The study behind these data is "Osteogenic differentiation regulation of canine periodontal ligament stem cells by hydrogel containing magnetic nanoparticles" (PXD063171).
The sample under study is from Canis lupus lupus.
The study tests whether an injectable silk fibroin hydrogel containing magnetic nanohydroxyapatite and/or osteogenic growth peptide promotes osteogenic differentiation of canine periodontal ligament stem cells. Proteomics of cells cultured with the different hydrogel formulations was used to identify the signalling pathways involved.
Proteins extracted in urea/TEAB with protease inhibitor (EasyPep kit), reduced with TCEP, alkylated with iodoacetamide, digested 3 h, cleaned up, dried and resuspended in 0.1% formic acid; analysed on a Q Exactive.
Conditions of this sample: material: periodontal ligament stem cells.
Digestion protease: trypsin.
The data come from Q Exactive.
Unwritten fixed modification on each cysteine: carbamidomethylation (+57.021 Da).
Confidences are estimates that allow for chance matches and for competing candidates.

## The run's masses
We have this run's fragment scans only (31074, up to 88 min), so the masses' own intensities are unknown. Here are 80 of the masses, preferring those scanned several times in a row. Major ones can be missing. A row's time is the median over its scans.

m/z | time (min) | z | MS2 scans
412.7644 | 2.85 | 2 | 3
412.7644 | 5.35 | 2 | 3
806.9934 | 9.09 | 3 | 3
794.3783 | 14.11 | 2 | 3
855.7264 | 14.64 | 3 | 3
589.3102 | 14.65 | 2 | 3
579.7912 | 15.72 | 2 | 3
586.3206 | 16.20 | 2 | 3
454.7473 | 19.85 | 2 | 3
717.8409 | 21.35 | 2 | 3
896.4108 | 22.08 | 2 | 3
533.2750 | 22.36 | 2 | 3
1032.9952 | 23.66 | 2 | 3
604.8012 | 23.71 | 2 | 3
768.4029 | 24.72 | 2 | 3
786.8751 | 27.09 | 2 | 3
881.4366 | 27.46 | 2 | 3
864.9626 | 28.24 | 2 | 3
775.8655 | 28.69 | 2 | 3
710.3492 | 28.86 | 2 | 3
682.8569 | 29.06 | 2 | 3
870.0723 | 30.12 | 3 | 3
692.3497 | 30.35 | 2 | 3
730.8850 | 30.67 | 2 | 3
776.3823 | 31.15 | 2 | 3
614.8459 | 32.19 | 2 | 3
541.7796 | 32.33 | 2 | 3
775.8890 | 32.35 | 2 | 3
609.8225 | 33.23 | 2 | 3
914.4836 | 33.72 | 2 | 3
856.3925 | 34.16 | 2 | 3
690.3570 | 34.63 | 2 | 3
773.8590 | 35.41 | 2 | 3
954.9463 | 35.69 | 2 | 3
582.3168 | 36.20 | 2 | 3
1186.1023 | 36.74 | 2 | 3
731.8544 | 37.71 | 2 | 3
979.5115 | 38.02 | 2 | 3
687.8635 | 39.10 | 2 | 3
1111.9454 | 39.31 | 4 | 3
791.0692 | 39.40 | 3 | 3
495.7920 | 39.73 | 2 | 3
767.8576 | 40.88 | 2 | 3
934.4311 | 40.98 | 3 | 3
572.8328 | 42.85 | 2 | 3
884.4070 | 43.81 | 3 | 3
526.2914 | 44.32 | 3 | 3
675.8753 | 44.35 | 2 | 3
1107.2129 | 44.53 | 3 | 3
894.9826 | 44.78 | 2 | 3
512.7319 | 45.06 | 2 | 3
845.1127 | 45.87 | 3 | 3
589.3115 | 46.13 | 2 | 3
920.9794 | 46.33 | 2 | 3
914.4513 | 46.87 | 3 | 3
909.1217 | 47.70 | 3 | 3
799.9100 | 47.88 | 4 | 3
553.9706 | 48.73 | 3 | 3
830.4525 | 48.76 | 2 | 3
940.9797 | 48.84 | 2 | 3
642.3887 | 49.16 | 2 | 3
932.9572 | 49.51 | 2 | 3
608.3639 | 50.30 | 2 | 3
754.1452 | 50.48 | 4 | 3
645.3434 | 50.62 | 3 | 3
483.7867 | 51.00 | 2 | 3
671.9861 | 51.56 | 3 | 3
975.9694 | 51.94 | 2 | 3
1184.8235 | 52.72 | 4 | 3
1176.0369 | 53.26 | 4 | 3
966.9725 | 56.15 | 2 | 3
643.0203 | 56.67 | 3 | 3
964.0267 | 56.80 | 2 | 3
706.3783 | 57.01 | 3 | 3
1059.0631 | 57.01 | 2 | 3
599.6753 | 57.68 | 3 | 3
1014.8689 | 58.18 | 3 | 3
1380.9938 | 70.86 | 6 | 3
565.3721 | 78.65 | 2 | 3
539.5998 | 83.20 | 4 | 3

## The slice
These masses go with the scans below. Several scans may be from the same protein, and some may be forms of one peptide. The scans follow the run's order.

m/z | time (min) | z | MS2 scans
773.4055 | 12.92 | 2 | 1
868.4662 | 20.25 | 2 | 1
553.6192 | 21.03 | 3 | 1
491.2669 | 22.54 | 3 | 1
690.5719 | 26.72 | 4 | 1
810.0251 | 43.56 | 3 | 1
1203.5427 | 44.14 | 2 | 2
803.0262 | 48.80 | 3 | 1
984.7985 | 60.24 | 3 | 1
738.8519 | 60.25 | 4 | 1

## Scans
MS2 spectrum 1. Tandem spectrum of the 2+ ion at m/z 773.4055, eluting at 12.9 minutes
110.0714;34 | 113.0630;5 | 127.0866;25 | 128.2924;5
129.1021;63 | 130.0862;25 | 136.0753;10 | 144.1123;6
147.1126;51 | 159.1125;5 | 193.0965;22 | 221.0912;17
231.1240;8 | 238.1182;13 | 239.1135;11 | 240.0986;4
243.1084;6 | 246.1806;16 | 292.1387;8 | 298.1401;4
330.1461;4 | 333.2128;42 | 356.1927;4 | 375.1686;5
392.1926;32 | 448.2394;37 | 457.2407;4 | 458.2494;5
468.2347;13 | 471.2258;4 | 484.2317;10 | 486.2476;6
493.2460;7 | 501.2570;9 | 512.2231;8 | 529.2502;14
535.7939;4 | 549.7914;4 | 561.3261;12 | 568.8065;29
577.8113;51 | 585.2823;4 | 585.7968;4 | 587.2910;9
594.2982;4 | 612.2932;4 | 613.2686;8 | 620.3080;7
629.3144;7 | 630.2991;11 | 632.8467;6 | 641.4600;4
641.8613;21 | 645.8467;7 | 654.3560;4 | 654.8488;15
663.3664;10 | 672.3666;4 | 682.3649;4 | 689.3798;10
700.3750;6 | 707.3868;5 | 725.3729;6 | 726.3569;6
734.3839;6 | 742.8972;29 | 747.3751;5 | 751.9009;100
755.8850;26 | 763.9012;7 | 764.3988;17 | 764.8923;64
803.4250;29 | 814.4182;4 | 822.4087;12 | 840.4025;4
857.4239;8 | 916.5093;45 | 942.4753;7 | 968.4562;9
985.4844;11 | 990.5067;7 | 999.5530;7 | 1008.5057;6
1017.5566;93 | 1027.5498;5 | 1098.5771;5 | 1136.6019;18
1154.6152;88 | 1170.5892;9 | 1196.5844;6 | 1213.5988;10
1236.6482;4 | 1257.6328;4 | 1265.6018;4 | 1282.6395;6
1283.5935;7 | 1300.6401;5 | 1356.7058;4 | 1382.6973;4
Sequences that fit: {"GYK(carb)HTLNQIDSVK": "90%"}
Source protein: Alpha-2-HS-glycoprotein (AHSG, P12763, Bos taurus), a common contaminant
Matched peaks: y9 1017.56, y10 1154.62, prec-NH3²⁺ 764.89, y1-H2O 129.10, y1 147.11, y10²⁺ 577.81, y8 916.51, y3 333.21, y4 448.24, imm(H) 110.07, b3 392.19, y7 803.43, y10-H2O²⁺ 568.81, y1-NH3 130.09, a2 193.10, y10-H2O 1136.60, prec-H2O²⁺ 764.40, b2 221.09, y2 246.18, y11-NH3²⁺ 654.85, b4 529.25, y5 561.33, b8 985.48, b5 630.30, internal-HT 239.11, y6 689.38, y11²⁺ 663.37, imm(Y) 136.08, b10 1213.60, b8-NH3 968.46, a4 501.26, b4-NH3 512.22, b5-NH3 613.27, b7 857.42, b8²⁺ 493.25, b11-NH3 1283.59, y9-H2O 999.55, b6-H2O 725.37, b6-NH3 726.36, internal-NQ 243.11, b9 1098.58, b3-NH3 375.17, internal-LNQ 356.19, internal-TLNQ 457.24, y11-H2O²⁺ 654.36, b7-NH3 840.40, b9²⁺ 549.79, b5-H2O 612.29

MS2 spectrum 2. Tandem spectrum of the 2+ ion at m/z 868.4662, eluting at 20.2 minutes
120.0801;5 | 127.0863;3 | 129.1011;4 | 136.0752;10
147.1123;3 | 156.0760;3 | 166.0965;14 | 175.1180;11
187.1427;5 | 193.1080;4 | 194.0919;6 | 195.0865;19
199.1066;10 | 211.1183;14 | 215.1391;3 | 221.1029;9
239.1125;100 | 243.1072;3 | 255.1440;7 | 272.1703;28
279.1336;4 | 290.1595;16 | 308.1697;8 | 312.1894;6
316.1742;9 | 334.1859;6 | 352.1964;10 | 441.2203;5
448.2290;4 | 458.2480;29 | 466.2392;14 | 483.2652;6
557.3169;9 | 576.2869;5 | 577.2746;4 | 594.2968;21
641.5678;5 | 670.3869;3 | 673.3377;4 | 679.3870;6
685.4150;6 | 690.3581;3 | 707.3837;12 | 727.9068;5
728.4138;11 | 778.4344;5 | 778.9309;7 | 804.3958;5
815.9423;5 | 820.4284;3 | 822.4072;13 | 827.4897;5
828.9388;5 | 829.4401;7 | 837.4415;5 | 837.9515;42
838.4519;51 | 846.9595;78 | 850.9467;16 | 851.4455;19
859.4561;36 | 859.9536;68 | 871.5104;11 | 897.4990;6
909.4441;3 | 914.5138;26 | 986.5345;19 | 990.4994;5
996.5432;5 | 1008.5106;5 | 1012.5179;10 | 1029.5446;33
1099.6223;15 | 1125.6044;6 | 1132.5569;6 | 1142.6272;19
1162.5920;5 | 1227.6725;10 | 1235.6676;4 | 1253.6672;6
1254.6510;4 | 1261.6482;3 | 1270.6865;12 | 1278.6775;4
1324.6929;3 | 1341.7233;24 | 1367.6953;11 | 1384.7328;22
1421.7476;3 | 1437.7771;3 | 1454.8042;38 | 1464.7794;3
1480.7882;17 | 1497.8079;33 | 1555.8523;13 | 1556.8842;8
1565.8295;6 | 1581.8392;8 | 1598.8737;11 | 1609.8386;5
Sequences that fit: {"HTLNQIDSVK(carb)VWPR": "90%"}
Source protein: Alpha-2-HS-glycoprotein (AHSG, P12763, Bos taurus), a common contaminant
Matched peaks: b2 239.11, prec-NH3²⁺ 859.95, prec-H2O²⁺ 859.46, y12 1497.81, y8 1029.54, y3 458.25, y2 272.17, y7 914.51, y11 1384.73, b5 594.30, y9 1142.63, y12-NH3 1480.79, b4 466.24, a2 211.12, b7 822.41, b6 707.38, y10 1270.69, y13 1598.87, y11-NH3 1367.70, y5 728.41, y1 175.12, b3 352.20, y8-NH3 1012.52, y4 557.32, b2-H2O 221.10, y13-NH3 1581.84, y2-NH3 255.14, b3-H2O 334.19, a6 679.39, y7-NH3 897.50, y9-NH3 1125.60, y10-NH3 1253.67, b5-H2O 576.29, y6 827.49, internal-TL-CO 187.14, y3-NH3 441.22, b9 1008.51, b9-H2O 990.50, b7-H2O 804.40, b10-NH3 1162.59, b5-NH3 577.27, b4-H2O 448.23, b11 1278.68, b6-NH3 690.36, internal-NQ 243.11, b8 909.44, internal-TL 215.14, b11-NH3 1261.65

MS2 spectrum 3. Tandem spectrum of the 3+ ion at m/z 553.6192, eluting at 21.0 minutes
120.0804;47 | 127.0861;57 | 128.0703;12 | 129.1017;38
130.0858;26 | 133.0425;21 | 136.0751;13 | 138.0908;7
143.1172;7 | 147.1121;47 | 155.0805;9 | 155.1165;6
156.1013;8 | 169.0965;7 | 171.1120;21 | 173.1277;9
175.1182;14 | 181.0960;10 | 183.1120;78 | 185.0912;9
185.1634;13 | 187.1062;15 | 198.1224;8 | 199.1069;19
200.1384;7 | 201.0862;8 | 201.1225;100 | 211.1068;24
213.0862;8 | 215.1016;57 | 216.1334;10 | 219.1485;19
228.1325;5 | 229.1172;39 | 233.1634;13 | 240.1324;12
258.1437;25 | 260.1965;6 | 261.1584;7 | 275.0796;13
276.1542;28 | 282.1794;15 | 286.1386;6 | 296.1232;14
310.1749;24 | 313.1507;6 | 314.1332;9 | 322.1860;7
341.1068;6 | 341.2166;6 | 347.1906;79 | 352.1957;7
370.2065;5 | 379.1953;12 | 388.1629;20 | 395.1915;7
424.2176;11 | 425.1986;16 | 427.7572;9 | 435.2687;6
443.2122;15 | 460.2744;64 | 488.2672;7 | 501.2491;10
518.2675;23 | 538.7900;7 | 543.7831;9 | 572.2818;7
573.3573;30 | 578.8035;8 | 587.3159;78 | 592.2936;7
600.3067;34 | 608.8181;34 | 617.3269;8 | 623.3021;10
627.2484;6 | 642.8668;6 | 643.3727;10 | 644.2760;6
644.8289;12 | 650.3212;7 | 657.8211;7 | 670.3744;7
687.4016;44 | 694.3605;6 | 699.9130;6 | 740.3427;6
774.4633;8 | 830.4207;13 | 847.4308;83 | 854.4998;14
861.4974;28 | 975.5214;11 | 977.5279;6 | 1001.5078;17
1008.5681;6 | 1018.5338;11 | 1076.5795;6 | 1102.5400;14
Sequences that fit: unassigned

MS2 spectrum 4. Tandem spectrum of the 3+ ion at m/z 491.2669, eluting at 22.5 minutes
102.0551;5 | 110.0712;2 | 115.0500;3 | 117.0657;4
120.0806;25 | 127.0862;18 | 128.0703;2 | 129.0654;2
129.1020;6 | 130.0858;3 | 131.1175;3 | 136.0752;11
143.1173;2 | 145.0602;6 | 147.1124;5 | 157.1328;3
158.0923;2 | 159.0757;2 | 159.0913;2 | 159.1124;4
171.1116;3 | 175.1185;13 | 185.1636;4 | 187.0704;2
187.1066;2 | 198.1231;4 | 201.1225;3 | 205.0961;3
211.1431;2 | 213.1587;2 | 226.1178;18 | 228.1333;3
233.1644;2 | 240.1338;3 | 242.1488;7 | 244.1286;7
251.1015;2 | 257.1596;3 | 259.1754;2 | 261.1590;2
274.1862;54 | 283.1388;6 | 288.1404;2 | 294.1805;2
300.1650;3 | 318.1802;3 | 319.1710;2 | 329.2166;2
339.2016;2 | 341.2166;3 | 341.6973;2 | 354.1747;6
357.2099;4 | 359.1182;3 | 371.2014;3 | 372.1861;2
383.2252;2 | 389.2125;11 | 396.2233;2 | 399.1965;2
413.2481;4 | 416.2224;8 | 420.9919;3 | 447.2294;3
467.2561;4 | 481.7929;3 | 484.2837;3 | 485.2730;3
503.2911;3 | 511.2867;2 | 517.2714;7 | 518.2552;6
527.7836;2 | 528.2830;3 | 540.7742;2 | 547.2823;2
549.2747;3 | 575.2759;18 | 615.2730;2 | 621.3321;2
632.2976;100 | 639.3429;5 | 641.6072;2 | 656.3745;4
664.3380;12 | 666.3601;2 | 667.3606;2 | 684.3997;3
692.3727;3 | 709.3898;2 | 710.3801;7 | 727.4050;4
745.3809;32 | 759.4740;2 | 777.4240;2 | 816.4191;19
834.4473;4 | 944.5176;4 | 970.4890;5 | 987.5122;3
Sequences that fit: {"GSVIQK(carb)ALGGEDVR": "90%"}
Source protein: Alpha-2-HS-glycoprotein (AHSG, P12763, Bos taurus), a common contaminant
Matched peaks: y6 632.30, y2 274.19, y7 745.38, y8 816.42, y5 575.28, b3-H2O 226.12, y1 175.12, y3 389.21, b3 244.13, b7-NH3 710.38, internal-IQ 242.15, y4 518.26, b2 145.06, y9-NH3 970.49, b6-NH3 639.34, imm(E) 102.06, a2 117.07, b7 727.41, internal-VI-CO 185.16, b4 357.21, b6 656.37, internal-SV-CO 159.11, internal-IQK(carb) 413.25, b5-H2O 467.26, internal-IQK(carb)A 484.28, internal-GGED 359.12, y3-H2O 371.20, y9 987.51, b5 485.27, internal-LGG 228.13, y2-NH3 257.16, internal-LG 171.11, internal-QK(carb) 300.17, internal-VIQ 341.22, internal-GG 115.05, y5²⁺ 288.14, internal-GE-CO 159.08, a4 329.22, internal-GE 187.07, internal-SV 187.11, y3-NH3 372.19, internal-VI 213.16, b7-H2O 709.39, b4-H2O 339.20, y6-NH3 615.27, y1-NH3 158.09, internal-LG-CO 143.12

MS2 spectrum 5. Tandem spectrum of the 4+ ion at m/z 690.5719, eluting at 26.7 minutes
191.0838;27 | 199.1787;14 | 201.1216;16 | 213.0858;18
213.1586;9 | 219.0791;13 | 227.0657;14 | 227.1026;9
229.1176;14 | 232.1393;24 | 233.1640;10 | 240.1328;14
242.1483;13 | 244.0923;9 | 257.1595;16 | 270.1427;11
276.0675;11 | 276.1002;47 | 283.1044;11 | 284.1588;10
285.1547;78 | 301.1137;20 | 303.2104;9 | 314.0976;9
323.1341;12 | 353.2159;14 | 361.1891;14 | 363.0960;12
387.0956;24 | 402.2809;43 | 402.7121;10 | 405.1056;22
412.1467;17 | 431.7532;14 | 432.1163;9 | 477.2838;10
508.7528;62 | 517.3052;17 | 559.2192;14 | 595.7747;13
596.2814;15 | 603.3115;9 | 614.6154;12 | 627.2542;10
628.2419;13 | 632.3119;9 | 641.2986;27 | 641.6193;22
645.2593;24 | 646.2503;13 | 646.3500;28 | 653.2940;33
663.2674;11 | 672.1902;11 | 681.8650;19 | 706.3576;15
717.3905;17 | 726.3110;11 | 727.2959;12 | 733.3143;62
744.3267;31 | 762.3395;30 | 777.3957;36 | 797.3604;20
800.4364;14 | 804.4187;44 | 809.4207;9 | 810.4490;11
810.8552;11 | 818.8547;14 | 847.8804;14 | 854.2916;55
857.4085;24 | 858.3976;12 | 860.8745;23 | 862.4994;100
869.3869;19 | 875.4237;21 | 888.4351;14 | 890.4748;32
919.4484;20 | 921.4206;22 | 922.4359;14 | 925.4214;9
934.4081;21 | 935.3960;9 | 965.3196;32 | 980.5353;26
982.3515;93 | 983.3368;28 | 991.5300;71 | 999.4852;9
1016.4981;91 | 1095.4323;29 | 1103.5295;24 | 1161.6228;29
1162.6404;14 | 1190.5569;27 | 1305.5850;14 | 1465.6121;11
Sequences that fit: {"QDGQFSVLFTK(carb)CDSSPDSAEDVRK": "85%"}
Source protein: Alpha-2-HS-glycoprotein (AHSG, P12763, Bos taurus), a common contaminant
Matched peaks: y9 1016.50, y13²⁺ 733.31, y9²⁺ 508.75, y7 804.42, y3 402.28, y12²⁺ 653.29, b7-H2O 744.33, b7 762.34, y5 646.35, y11 1190.56, b6-H2O 645.26, b8-H2O 857.41, y10 1103.53, y15-NH3²⁺ 860.87, y16-NH3²⁺ 934.41, b8 875.42, y8 919.45, b3 301.11, y15²⁺ 869.39, y4 517.31, b4-NH3 412.15, y6 717.39, y11²⁺ M+1 596.28, b2-NH3 227.07, b5-NH3 559.22, y14²⁺ 818.85, y12 1305.59, y11²⁺ 595.77, b6-NH3 646.25, internal-CDS 363.10, b8-NH3 858.40, b6 663.27, y13 1465.61, b3-H2O 283.10, y7²⁺ 402.71, b2 244.09, y2 303.21

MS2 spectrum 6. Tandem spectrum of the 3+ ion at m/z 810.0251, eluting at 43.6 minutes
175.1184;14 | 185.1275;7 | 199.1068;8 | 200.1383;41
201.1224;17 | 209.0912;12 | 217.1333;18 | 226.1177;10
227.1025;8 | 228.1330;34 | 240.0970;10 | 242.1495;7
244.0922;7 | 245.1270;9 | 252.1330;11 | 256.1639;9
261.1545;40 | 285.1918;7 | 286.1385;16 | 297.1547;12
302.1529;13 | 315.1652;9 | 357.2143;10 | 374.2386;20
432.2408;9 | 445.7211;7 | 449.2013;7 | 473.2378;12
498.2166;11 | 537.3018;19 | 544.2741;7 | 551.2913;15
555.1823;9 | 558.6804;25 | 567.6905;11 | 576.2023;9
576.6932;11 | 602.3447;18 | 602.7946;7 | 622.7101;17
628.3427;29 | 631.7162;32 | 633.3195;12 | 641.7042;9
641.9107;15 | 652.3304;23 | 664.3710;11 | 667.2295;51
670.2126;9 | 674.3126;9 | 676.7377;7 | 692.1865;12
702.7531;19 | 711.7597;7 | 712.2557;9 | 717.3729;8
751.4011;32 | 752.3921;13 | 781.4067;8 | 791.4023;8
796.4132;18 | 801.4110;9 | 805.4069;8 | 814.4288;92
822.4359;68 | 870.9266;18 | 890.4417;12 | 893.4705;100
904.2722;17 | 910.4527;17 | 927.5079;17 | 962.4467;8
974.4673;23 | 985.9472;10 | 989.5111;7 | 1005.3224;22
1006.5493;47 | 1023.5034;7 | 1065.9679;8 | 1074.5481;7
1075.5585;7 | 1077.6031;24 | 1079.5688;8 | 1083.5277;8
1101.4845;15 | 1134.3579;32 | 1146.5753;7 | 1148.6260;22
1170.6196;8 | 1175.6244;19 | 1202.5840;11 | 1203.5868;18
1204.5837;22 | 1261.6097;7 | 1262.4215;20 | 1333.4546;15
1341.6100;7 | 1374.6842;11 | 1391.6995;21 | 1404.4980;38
Sequences that fit: {"EPACDDPDTEQAALAAVDYINK with a sodium ion in place of a proton (+21.982 Da); the site is not settled": "90%"}
Source protein: Alpha-2-HS-glycoprotein (AHSG, P12763, Bos taurus), a common contaminant
Matched peaks: y8 893.47, y7 822.44, y9 1006.55, y2 261.15, b13-H2O 1404.50, y6 751.40, b10-H2O 1134.36, y10 1077.60, y5 652.33, b9-H2O 1005.32, y11 1148.63, b11-H2O 1262.42, y3 374.24, y4 537.30, y16²⁺ 870.93, b8-H2O 904.27, internal-AVD 286.14, y20²⁺ 1101.48, b12-H2O 1333.45, b2-H2O 209.09, y3-NH3 357.21, y18²⁺ 985.95, b6-H2O 670.21, b5-H2O 555.18, internal-AAL 256.16, y19²⁺ 1065.97, a2 199.11, y7-NH3 805.41, b2 227.10, internal-AAV 242.15, internal-AVDY 449.20

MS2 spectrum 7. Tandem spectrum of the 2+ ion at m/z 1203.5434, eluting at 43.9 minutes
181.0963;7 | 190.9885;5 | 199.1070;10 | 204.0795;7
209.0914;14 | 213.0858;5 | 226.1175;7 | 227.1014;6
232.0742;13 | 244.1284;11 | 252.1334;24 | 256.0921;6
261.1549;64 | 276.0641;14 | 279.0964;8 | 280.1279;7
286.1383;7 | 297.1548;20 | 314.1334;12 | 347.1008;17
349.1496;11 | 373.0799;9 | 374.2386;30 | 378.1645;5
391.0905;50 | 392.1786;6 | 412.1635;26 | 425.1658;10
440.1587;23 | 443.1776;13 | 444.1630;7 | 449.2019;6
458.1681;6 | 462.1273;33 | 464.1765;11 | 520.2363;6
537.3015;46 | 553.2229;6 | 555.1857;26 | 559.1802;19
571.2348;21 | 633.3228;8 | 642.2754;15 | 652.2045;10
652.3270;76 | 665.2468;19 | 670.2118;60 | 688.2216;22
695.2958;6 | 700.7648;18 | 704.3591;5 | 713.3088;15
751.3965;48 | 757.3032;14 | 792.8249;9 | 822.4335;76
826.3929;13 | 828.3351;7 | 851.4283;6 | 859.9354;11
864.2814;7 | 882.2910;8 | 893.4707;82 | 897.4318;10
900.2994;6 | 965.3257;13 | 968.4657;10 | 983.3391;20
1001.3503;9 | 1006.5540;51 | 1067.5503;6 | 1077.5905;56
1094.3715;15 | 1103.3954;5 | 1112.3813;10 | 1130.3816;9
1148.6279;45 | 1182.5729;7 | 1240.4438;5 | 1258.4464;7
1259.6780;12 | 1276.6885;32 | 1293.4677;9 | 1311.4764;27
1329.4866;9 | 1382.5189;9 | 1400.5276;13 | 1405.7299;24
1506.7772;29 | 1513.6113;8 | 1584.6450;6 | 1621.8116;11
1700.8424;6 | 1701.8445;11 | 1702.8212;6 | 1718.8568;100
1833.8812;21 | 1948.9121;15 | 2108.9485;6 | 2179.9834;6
Compared with scan 6, the neutral mass is about 21.98 Da lighter. Recurring here: that scan's y4, y5, y6, y7, y8, y9, y10 and y11. Moved by the same mass, divided by the ion's charge: that scan's y16²⁺ to 859.94.
Sequences that fit: {"EPACDDPDTEQAALAAVDYINK": "99%"}
Source protein: Alpha-2-HS-glycoprotein (AHSG, P12763, Bos taurus), a common contaminant
Matched peaks: y16 1718.86, y8 893.47, y7 822.43, y5 652.33, y2 261.15, b6-H2O 670.21, y10 1077.59, y9 1006.55, internal-CDD 391.09, y6 751.40, y4 537.30, y11 1148.63, internal-ACDD 462.13, y12 1276.69, y3 374.24, y14 1506.78, b12-H2O 1311.48, b5-H2O 555.19, y13 1405.73, b4-H2O 440.16, b6 688.22, internal-PDTEQ 571.23, y17 1833.88, b9-H2O 983.34, internal-PACDD 559.18, internal-ACD 347.10, internal-PDTEQA 642.28, y18 1948.91, b2-H2O 209.09, internal-CD 276.06, b13 1400.53, internal-AC 232.07, internal-PDTE 443.18, internal-PDT 314.13, y16²⁺ 859.94, y16-H2O M+1 1701.84, y15 1621.81, y2-NH3 244.13, a2 199.11, b10-H2O 1112.38, b10 1130.38, b13-H2O 1382.52, b9 1001.35, b12 1329.49, b14 1513.61, internal-DY 279.10, b8-H2O 882.29, internal-AC-CO 204.08, b11 1258.45, internal-AVD 286.14, b3-H2O 280.13, y20 2179.98, b15 1584.65, y16-H2O 1700.84, b8 900.30, internal-DYI 392.18, b2 227.10, y19 2108.95, internal-AVDY 449.20, b4 458.17, internal-VDY 378.16, b11-H2O 1240.44, internal-DP 213.09

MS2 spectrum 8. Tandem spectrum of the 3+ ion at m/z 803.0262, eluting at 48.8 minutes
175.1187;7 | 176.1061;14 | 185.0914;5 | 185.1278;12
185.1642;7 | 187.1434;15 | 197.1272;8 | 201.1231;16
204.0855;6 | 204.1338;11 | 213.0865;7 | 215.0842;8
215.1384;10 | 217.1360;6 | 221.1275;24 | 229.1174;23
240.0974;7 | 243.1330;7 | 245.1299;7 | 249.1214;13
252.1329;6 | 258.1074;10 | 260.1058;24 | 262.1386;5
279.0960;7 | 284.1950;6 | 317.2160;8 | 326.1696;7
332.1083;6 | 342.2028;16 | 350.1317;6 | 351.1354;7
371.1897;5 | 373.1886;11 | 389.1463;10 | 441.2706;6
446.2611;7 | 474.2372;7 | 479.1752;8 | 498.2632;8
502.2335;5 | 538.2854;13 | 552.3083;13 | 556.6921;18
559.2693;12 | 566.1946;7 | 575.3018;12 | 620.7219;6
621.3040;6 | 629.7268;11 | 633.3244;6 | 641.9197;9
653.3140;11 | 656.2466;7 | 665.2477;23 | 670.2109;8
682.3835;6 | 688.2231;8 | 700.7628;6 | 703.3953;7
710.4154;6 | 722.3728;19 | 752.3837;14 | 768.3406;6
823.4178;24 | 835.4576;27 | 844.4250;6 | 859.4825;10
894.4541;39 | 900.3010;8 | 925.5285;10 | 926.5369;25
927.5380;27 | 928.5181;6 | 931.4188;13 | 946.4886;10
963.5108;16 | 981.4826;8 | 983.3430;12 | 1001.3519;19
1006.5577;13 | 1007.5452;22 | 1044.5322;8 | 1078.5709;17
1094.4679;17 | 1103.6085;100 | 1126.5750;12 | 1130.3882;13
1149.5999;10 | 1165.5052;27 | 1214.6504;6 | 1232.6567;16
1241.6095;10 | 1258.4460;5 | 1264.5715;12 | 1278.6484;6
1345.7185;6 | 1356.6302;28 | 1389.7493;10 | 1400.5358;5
Against scan 7, the neutral mass is about 0.98 Da heavier. Recurring here: scan 7's b6, b8, b9, b10, b11 and b13. Moved by the same mass: scan 7's y2 to 262.14, y4 to 538.29, y5 to 653.31, y6 to 752.38, y7 to 823.42.
Sequences that fit: {"EPACDDPDTEQAALAAVDYIN(deam)K": "95%"}
Source protein: Alpha-2-HS-glycoprotein (AHSG, P12763, Bos taurus), a common contaminant
Matched peaks: y8 894.45, y7 823.42, y9 1007.55, b9 1001.35, y10 1078.57, y6 752.38, y4 538.29, b10 1130.39, b9-H2O 983.34, y11²⁺ 575.30, y5 653.31, y11 1149.60, b8 900.30, b6-H2O 670.21, b6 688.22, y2 262.14, b11 1258.45, b13 1400.54

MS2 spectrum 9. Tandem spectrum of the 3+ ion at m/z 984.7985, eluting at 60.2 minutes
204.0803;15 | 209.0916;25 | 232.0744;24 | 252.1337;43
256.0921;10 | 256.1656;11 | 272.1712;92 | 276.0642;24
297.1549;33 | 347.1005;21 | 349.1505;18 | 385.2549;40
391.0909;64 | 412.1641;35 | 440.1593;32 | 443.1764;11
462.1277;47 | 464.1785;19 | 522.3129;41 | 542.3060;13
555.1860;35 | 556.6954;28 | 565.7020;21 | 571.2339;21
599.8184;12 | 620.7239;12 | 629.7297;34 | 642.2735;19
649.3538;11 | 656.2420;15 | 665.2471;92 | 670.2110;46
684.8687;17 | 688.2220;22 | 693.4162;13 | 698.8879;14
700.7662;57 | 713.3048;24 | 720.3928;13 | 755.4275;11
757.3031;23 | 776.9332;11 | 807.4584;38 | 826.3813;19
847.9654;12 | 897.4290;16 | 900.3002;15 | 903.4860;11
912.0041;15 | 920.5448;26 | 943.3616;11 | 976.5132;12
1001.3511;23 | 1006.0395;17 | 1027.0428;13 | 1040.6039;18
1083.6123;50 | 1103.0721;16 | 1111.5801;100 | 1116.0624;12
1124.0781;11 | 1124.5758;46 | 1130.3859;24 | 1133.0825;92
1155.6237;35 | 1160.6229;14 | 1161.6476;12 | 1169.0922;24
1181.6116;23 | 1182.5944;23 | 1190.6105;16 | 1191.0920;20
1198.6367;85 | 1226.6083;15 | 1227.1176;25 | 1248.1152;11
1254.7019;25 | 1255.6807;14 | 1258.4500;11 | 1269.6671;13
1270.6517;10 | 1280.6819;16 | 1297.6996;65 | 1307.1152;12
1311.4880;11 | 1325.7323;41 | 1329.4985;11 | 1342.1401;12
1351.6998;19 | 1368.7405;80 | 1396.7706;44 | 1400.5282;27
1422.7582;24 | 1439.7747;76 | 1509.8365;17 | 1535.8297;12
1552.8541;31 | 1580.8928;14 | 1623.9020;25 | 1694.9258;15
Against scan 7, this peptide measures about 546.30 Da heavier. Recurring here: scan 7's b6, b8, b9, b10, b11, b12 and b13. Moved by the same mass: that scan's y2 to 807.46 (y6 here), y3 to 920.54 (y7 here), y4 to 1083.61 (y8 here), y5 to 1198.64 (y9 here), y6 to 1297.70 (y10 here).
Sequences that fit: {"EPACDDPDTEQAALAAVDYINK(carb)HLPR": "80%", "PEACDDPDTEQAALAAVDYINK(carb)HLPR": "10%"}
Two adjacent residues could be the other way round.
Source protein: Alpha-2-HS-glycoprotein (AHSG, P12763, Bos taurus), a common contaminant, if the peptide is right
Matched peaks, taking the likeliest candidate: y20²⁺ 1133.08, y2 272.17, y9 1198.64, y11 1368.74, y12 1439.77, y10 1297.70, internal-CDD 391.09, y8 1083.61, internal-ACDD 462.13, y20-NH3²⁺ 1124.58, b6-H2O 670.21, y4 522.31, y3 385.25, y6 807.46, b5-H2O 555.19, b4-H2O 440.16, y13 1552.85, b13 1400.53, y7 920.54, y14 1623.90, b2-H2O 209.09, internal-AC 232.07, y12-NH3 1422.76, internal-CD 276.06, b10 1130.39, b9 1001.35, y9-NH3 1181.61, b6 688.22, internal-PDTEQ 571.23, internal-ACD 347.10, internal-PDTEQA 642.27, y11-NH3 1351.70, y11²⁺ 684.87, y10-NH3 1280.68, y21²⁺ 1190.61, y15 1694.93, b8 900.30, y16²⁺ 912.00, internal-AC-CO 204.08, y12²⁺ 720.39, y18²⁺ 1027.04, y5 693.42, y8²⁺ 542.31, y17²⁺ 976.51, y9²⁺ 599.82, y15²⁺ 847.97, y13-NH3 1535.83, internal-PDTE 443.18, y16-NH3²⁺ 903.49, b11 1258.45, internal-AAL 256.17, y20-H2O²⁺ 1124.08, y22²⁺ 1248.12, b12-H2O 1311.49, y10²⁺ 649.35, b12 1329.50, y13²⁺ 776.93

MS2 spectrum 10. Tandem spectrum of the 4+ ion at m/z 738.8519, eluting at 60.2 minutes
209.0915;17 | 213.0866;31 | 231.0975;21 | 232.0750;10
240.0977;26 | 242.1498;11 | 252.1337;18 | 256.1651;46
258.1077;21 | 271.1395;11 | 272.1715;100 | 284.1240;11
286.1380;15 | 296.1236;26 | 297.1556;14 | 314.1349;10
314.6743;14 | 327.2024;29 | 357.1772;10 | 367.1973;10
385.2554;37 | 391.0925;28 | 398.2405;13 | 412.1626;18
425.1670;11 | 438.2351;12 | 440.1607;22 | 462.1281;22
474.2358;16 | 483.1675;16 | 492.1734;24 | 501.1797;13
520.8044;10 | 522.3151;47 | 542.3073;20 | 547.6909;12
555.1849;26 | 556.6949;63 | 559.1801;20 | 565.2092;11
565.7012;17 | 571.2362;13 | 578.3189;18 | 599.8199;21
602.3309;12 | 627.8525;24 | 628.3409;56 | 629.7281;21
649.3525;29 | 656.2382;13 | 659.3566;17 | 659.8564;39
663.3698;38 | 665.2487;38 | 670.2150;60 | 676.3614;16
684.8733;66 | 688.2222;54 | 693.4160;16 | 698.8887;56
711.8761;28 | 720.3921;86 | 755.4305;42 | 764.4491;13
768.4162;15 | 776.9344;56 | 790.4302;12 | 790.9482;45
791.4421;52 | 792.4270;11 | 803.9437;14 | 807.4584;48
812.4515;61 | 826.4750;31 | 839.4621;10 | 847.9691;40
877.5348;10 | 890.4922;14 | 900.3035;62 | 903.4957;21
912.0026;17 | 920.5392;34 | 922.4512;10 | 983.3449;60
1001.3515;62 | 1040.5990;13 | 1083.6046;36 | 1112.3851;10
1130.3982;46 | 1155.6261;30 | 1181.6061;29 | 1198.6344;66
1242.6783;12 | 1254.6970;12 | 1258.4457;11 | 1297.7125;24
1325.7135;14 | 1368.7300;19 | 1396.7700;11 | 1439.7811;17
Against scan 7, the neutral mass is about 546.31 Da heavier. The peaks in common include scan 7's b6, b8, b9, b10 and b11. Moved by the same mass: that scan's y2 to 807.46 (y6 here), y3 to 920.54 (y7 here), y4 to 1083.60 (y8 here), y5 to 1198.63 (y9 here), y6 to 1297.71 (y10 here).
Sequences that fit: {"EPACDDPDTEQAALAAVDYINK(carb)HLPR": "80%", "PEACDDPDTEQAALAAVDYINK(carb)HLPR": "10%"}
Two adjacent residues could be the other way round.
Source protein: Alpha-2-HS-glycoprotein (AHSG, P12763, Bos taurus), a common contaminant, if the peptide is right
Matched peaks, taking the likeliest candidate: y2 272.17, y12²⁺ 720.39, y9 1198.63, y11²⁺ 684.87, b8 900.30, b9 1001.35, y14²⁺ 812.45, b9-H2O 983.34, b6-H2O 670.22, y13²⁺ 776.93, b6 688.22, y6 807.46, y4 522.32, b10 1130.40, internal-AAL 256.17, y15²⁺ 847.97, y3 385.26, y8 1083.60, y7 920.54, internal-DP 213.09, y10²⁺ 649.35, internal-AALA 327.20, y9-NH3 1181.61, internal-CDD 391.09, y12-NH3²⁺ 711.88, internal-PDT-H2O 296.12, internal-EQ-H2O 240.10, b5-H2O 555.18, y10 1297.71, b4-H2O 440.16, internal-ACDD 462.13, internal-EQ 258.11, y9²⁺ 599.82, internal-TE 231.10, internal-PACDD 559.18, y8²⁺ 542.31, y11 1368.73, y16²⁺ 912.00, b2-H2O 209.09, y12 1439.78, y11-NH3²⁺ 676.36, y5 693.42, y13-NH3²⁺ 768.42, internal-AVD 286.14, y14-NH3²⁺ 803.94, internal-PACDDP 656.24, internal-PDTEQ 571.24, y6-NH3 790.43, internal-QAA 271.14, b11 1258.45, internal-AAV 242.15, internal-PDT 314.13, internal-AAVD 357.18, internal-AC 232.08, y15-NH3²⁺ 839.46, b10-H2O 1112.39

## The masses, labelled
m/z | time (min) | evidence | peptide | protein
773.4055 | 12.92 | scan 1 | GYK(carb)HTLNQIDSVK | AHSG of Bos taurus, a contaminant
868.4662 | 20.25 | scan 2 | HTLNQIDSVK(carb)VWPR | AHSG of Bos taurus, a contaminant
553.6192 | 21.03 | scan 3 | unassigned | -
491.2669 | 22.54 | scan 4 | GSVIQK(carb)ALGGEDVR | AHSG of Bos taurus, a contaminant
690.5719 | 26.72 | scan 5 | QDGQFSVLFTK(carb)CDSSPDSAEDVRK | AHSG of Bos taurus, a contaminant
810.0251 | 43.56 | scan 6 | EPACDDPDTEQAALAAVDYINK + a sodium ion in place of a proton (+21.982 Da) (site open) | AHSG of Bos taurus, a contaminant
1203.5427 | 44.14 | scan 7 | EPACDDPDTEQAALAAVDYINK | AHSG of Bos taurus, a contaminant
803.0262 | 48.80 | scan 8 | EPACDDPDTEQAALAAVDYIN(deam)K | AHSG of Bos taurus, a contaminant
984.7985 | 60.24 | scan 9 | EPACDDPDTEQAALAAVDYINK(carb)HLPR (uncertain) | AHSG of Bos taurus, a contaminant, if the peptide is right
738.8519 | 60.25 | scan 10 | EPACDDPDTEQAALAAVDYINK(carb)HLPR (uncertain) | AHSG of Bos taurus, a contaminant, if the peptide is right

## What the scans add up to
- Scans 1, 2, 4, 5, 6, 7 and 8: 5 peptides of Alpha-2-HS-glycoprotein (AHSG, P12763, Bos taurus), a common contaminant. These scans cover residues 29-50, 55-71, 121-144 and 232-245 of its 359 residues. Scans 9 and 10 may belong here too.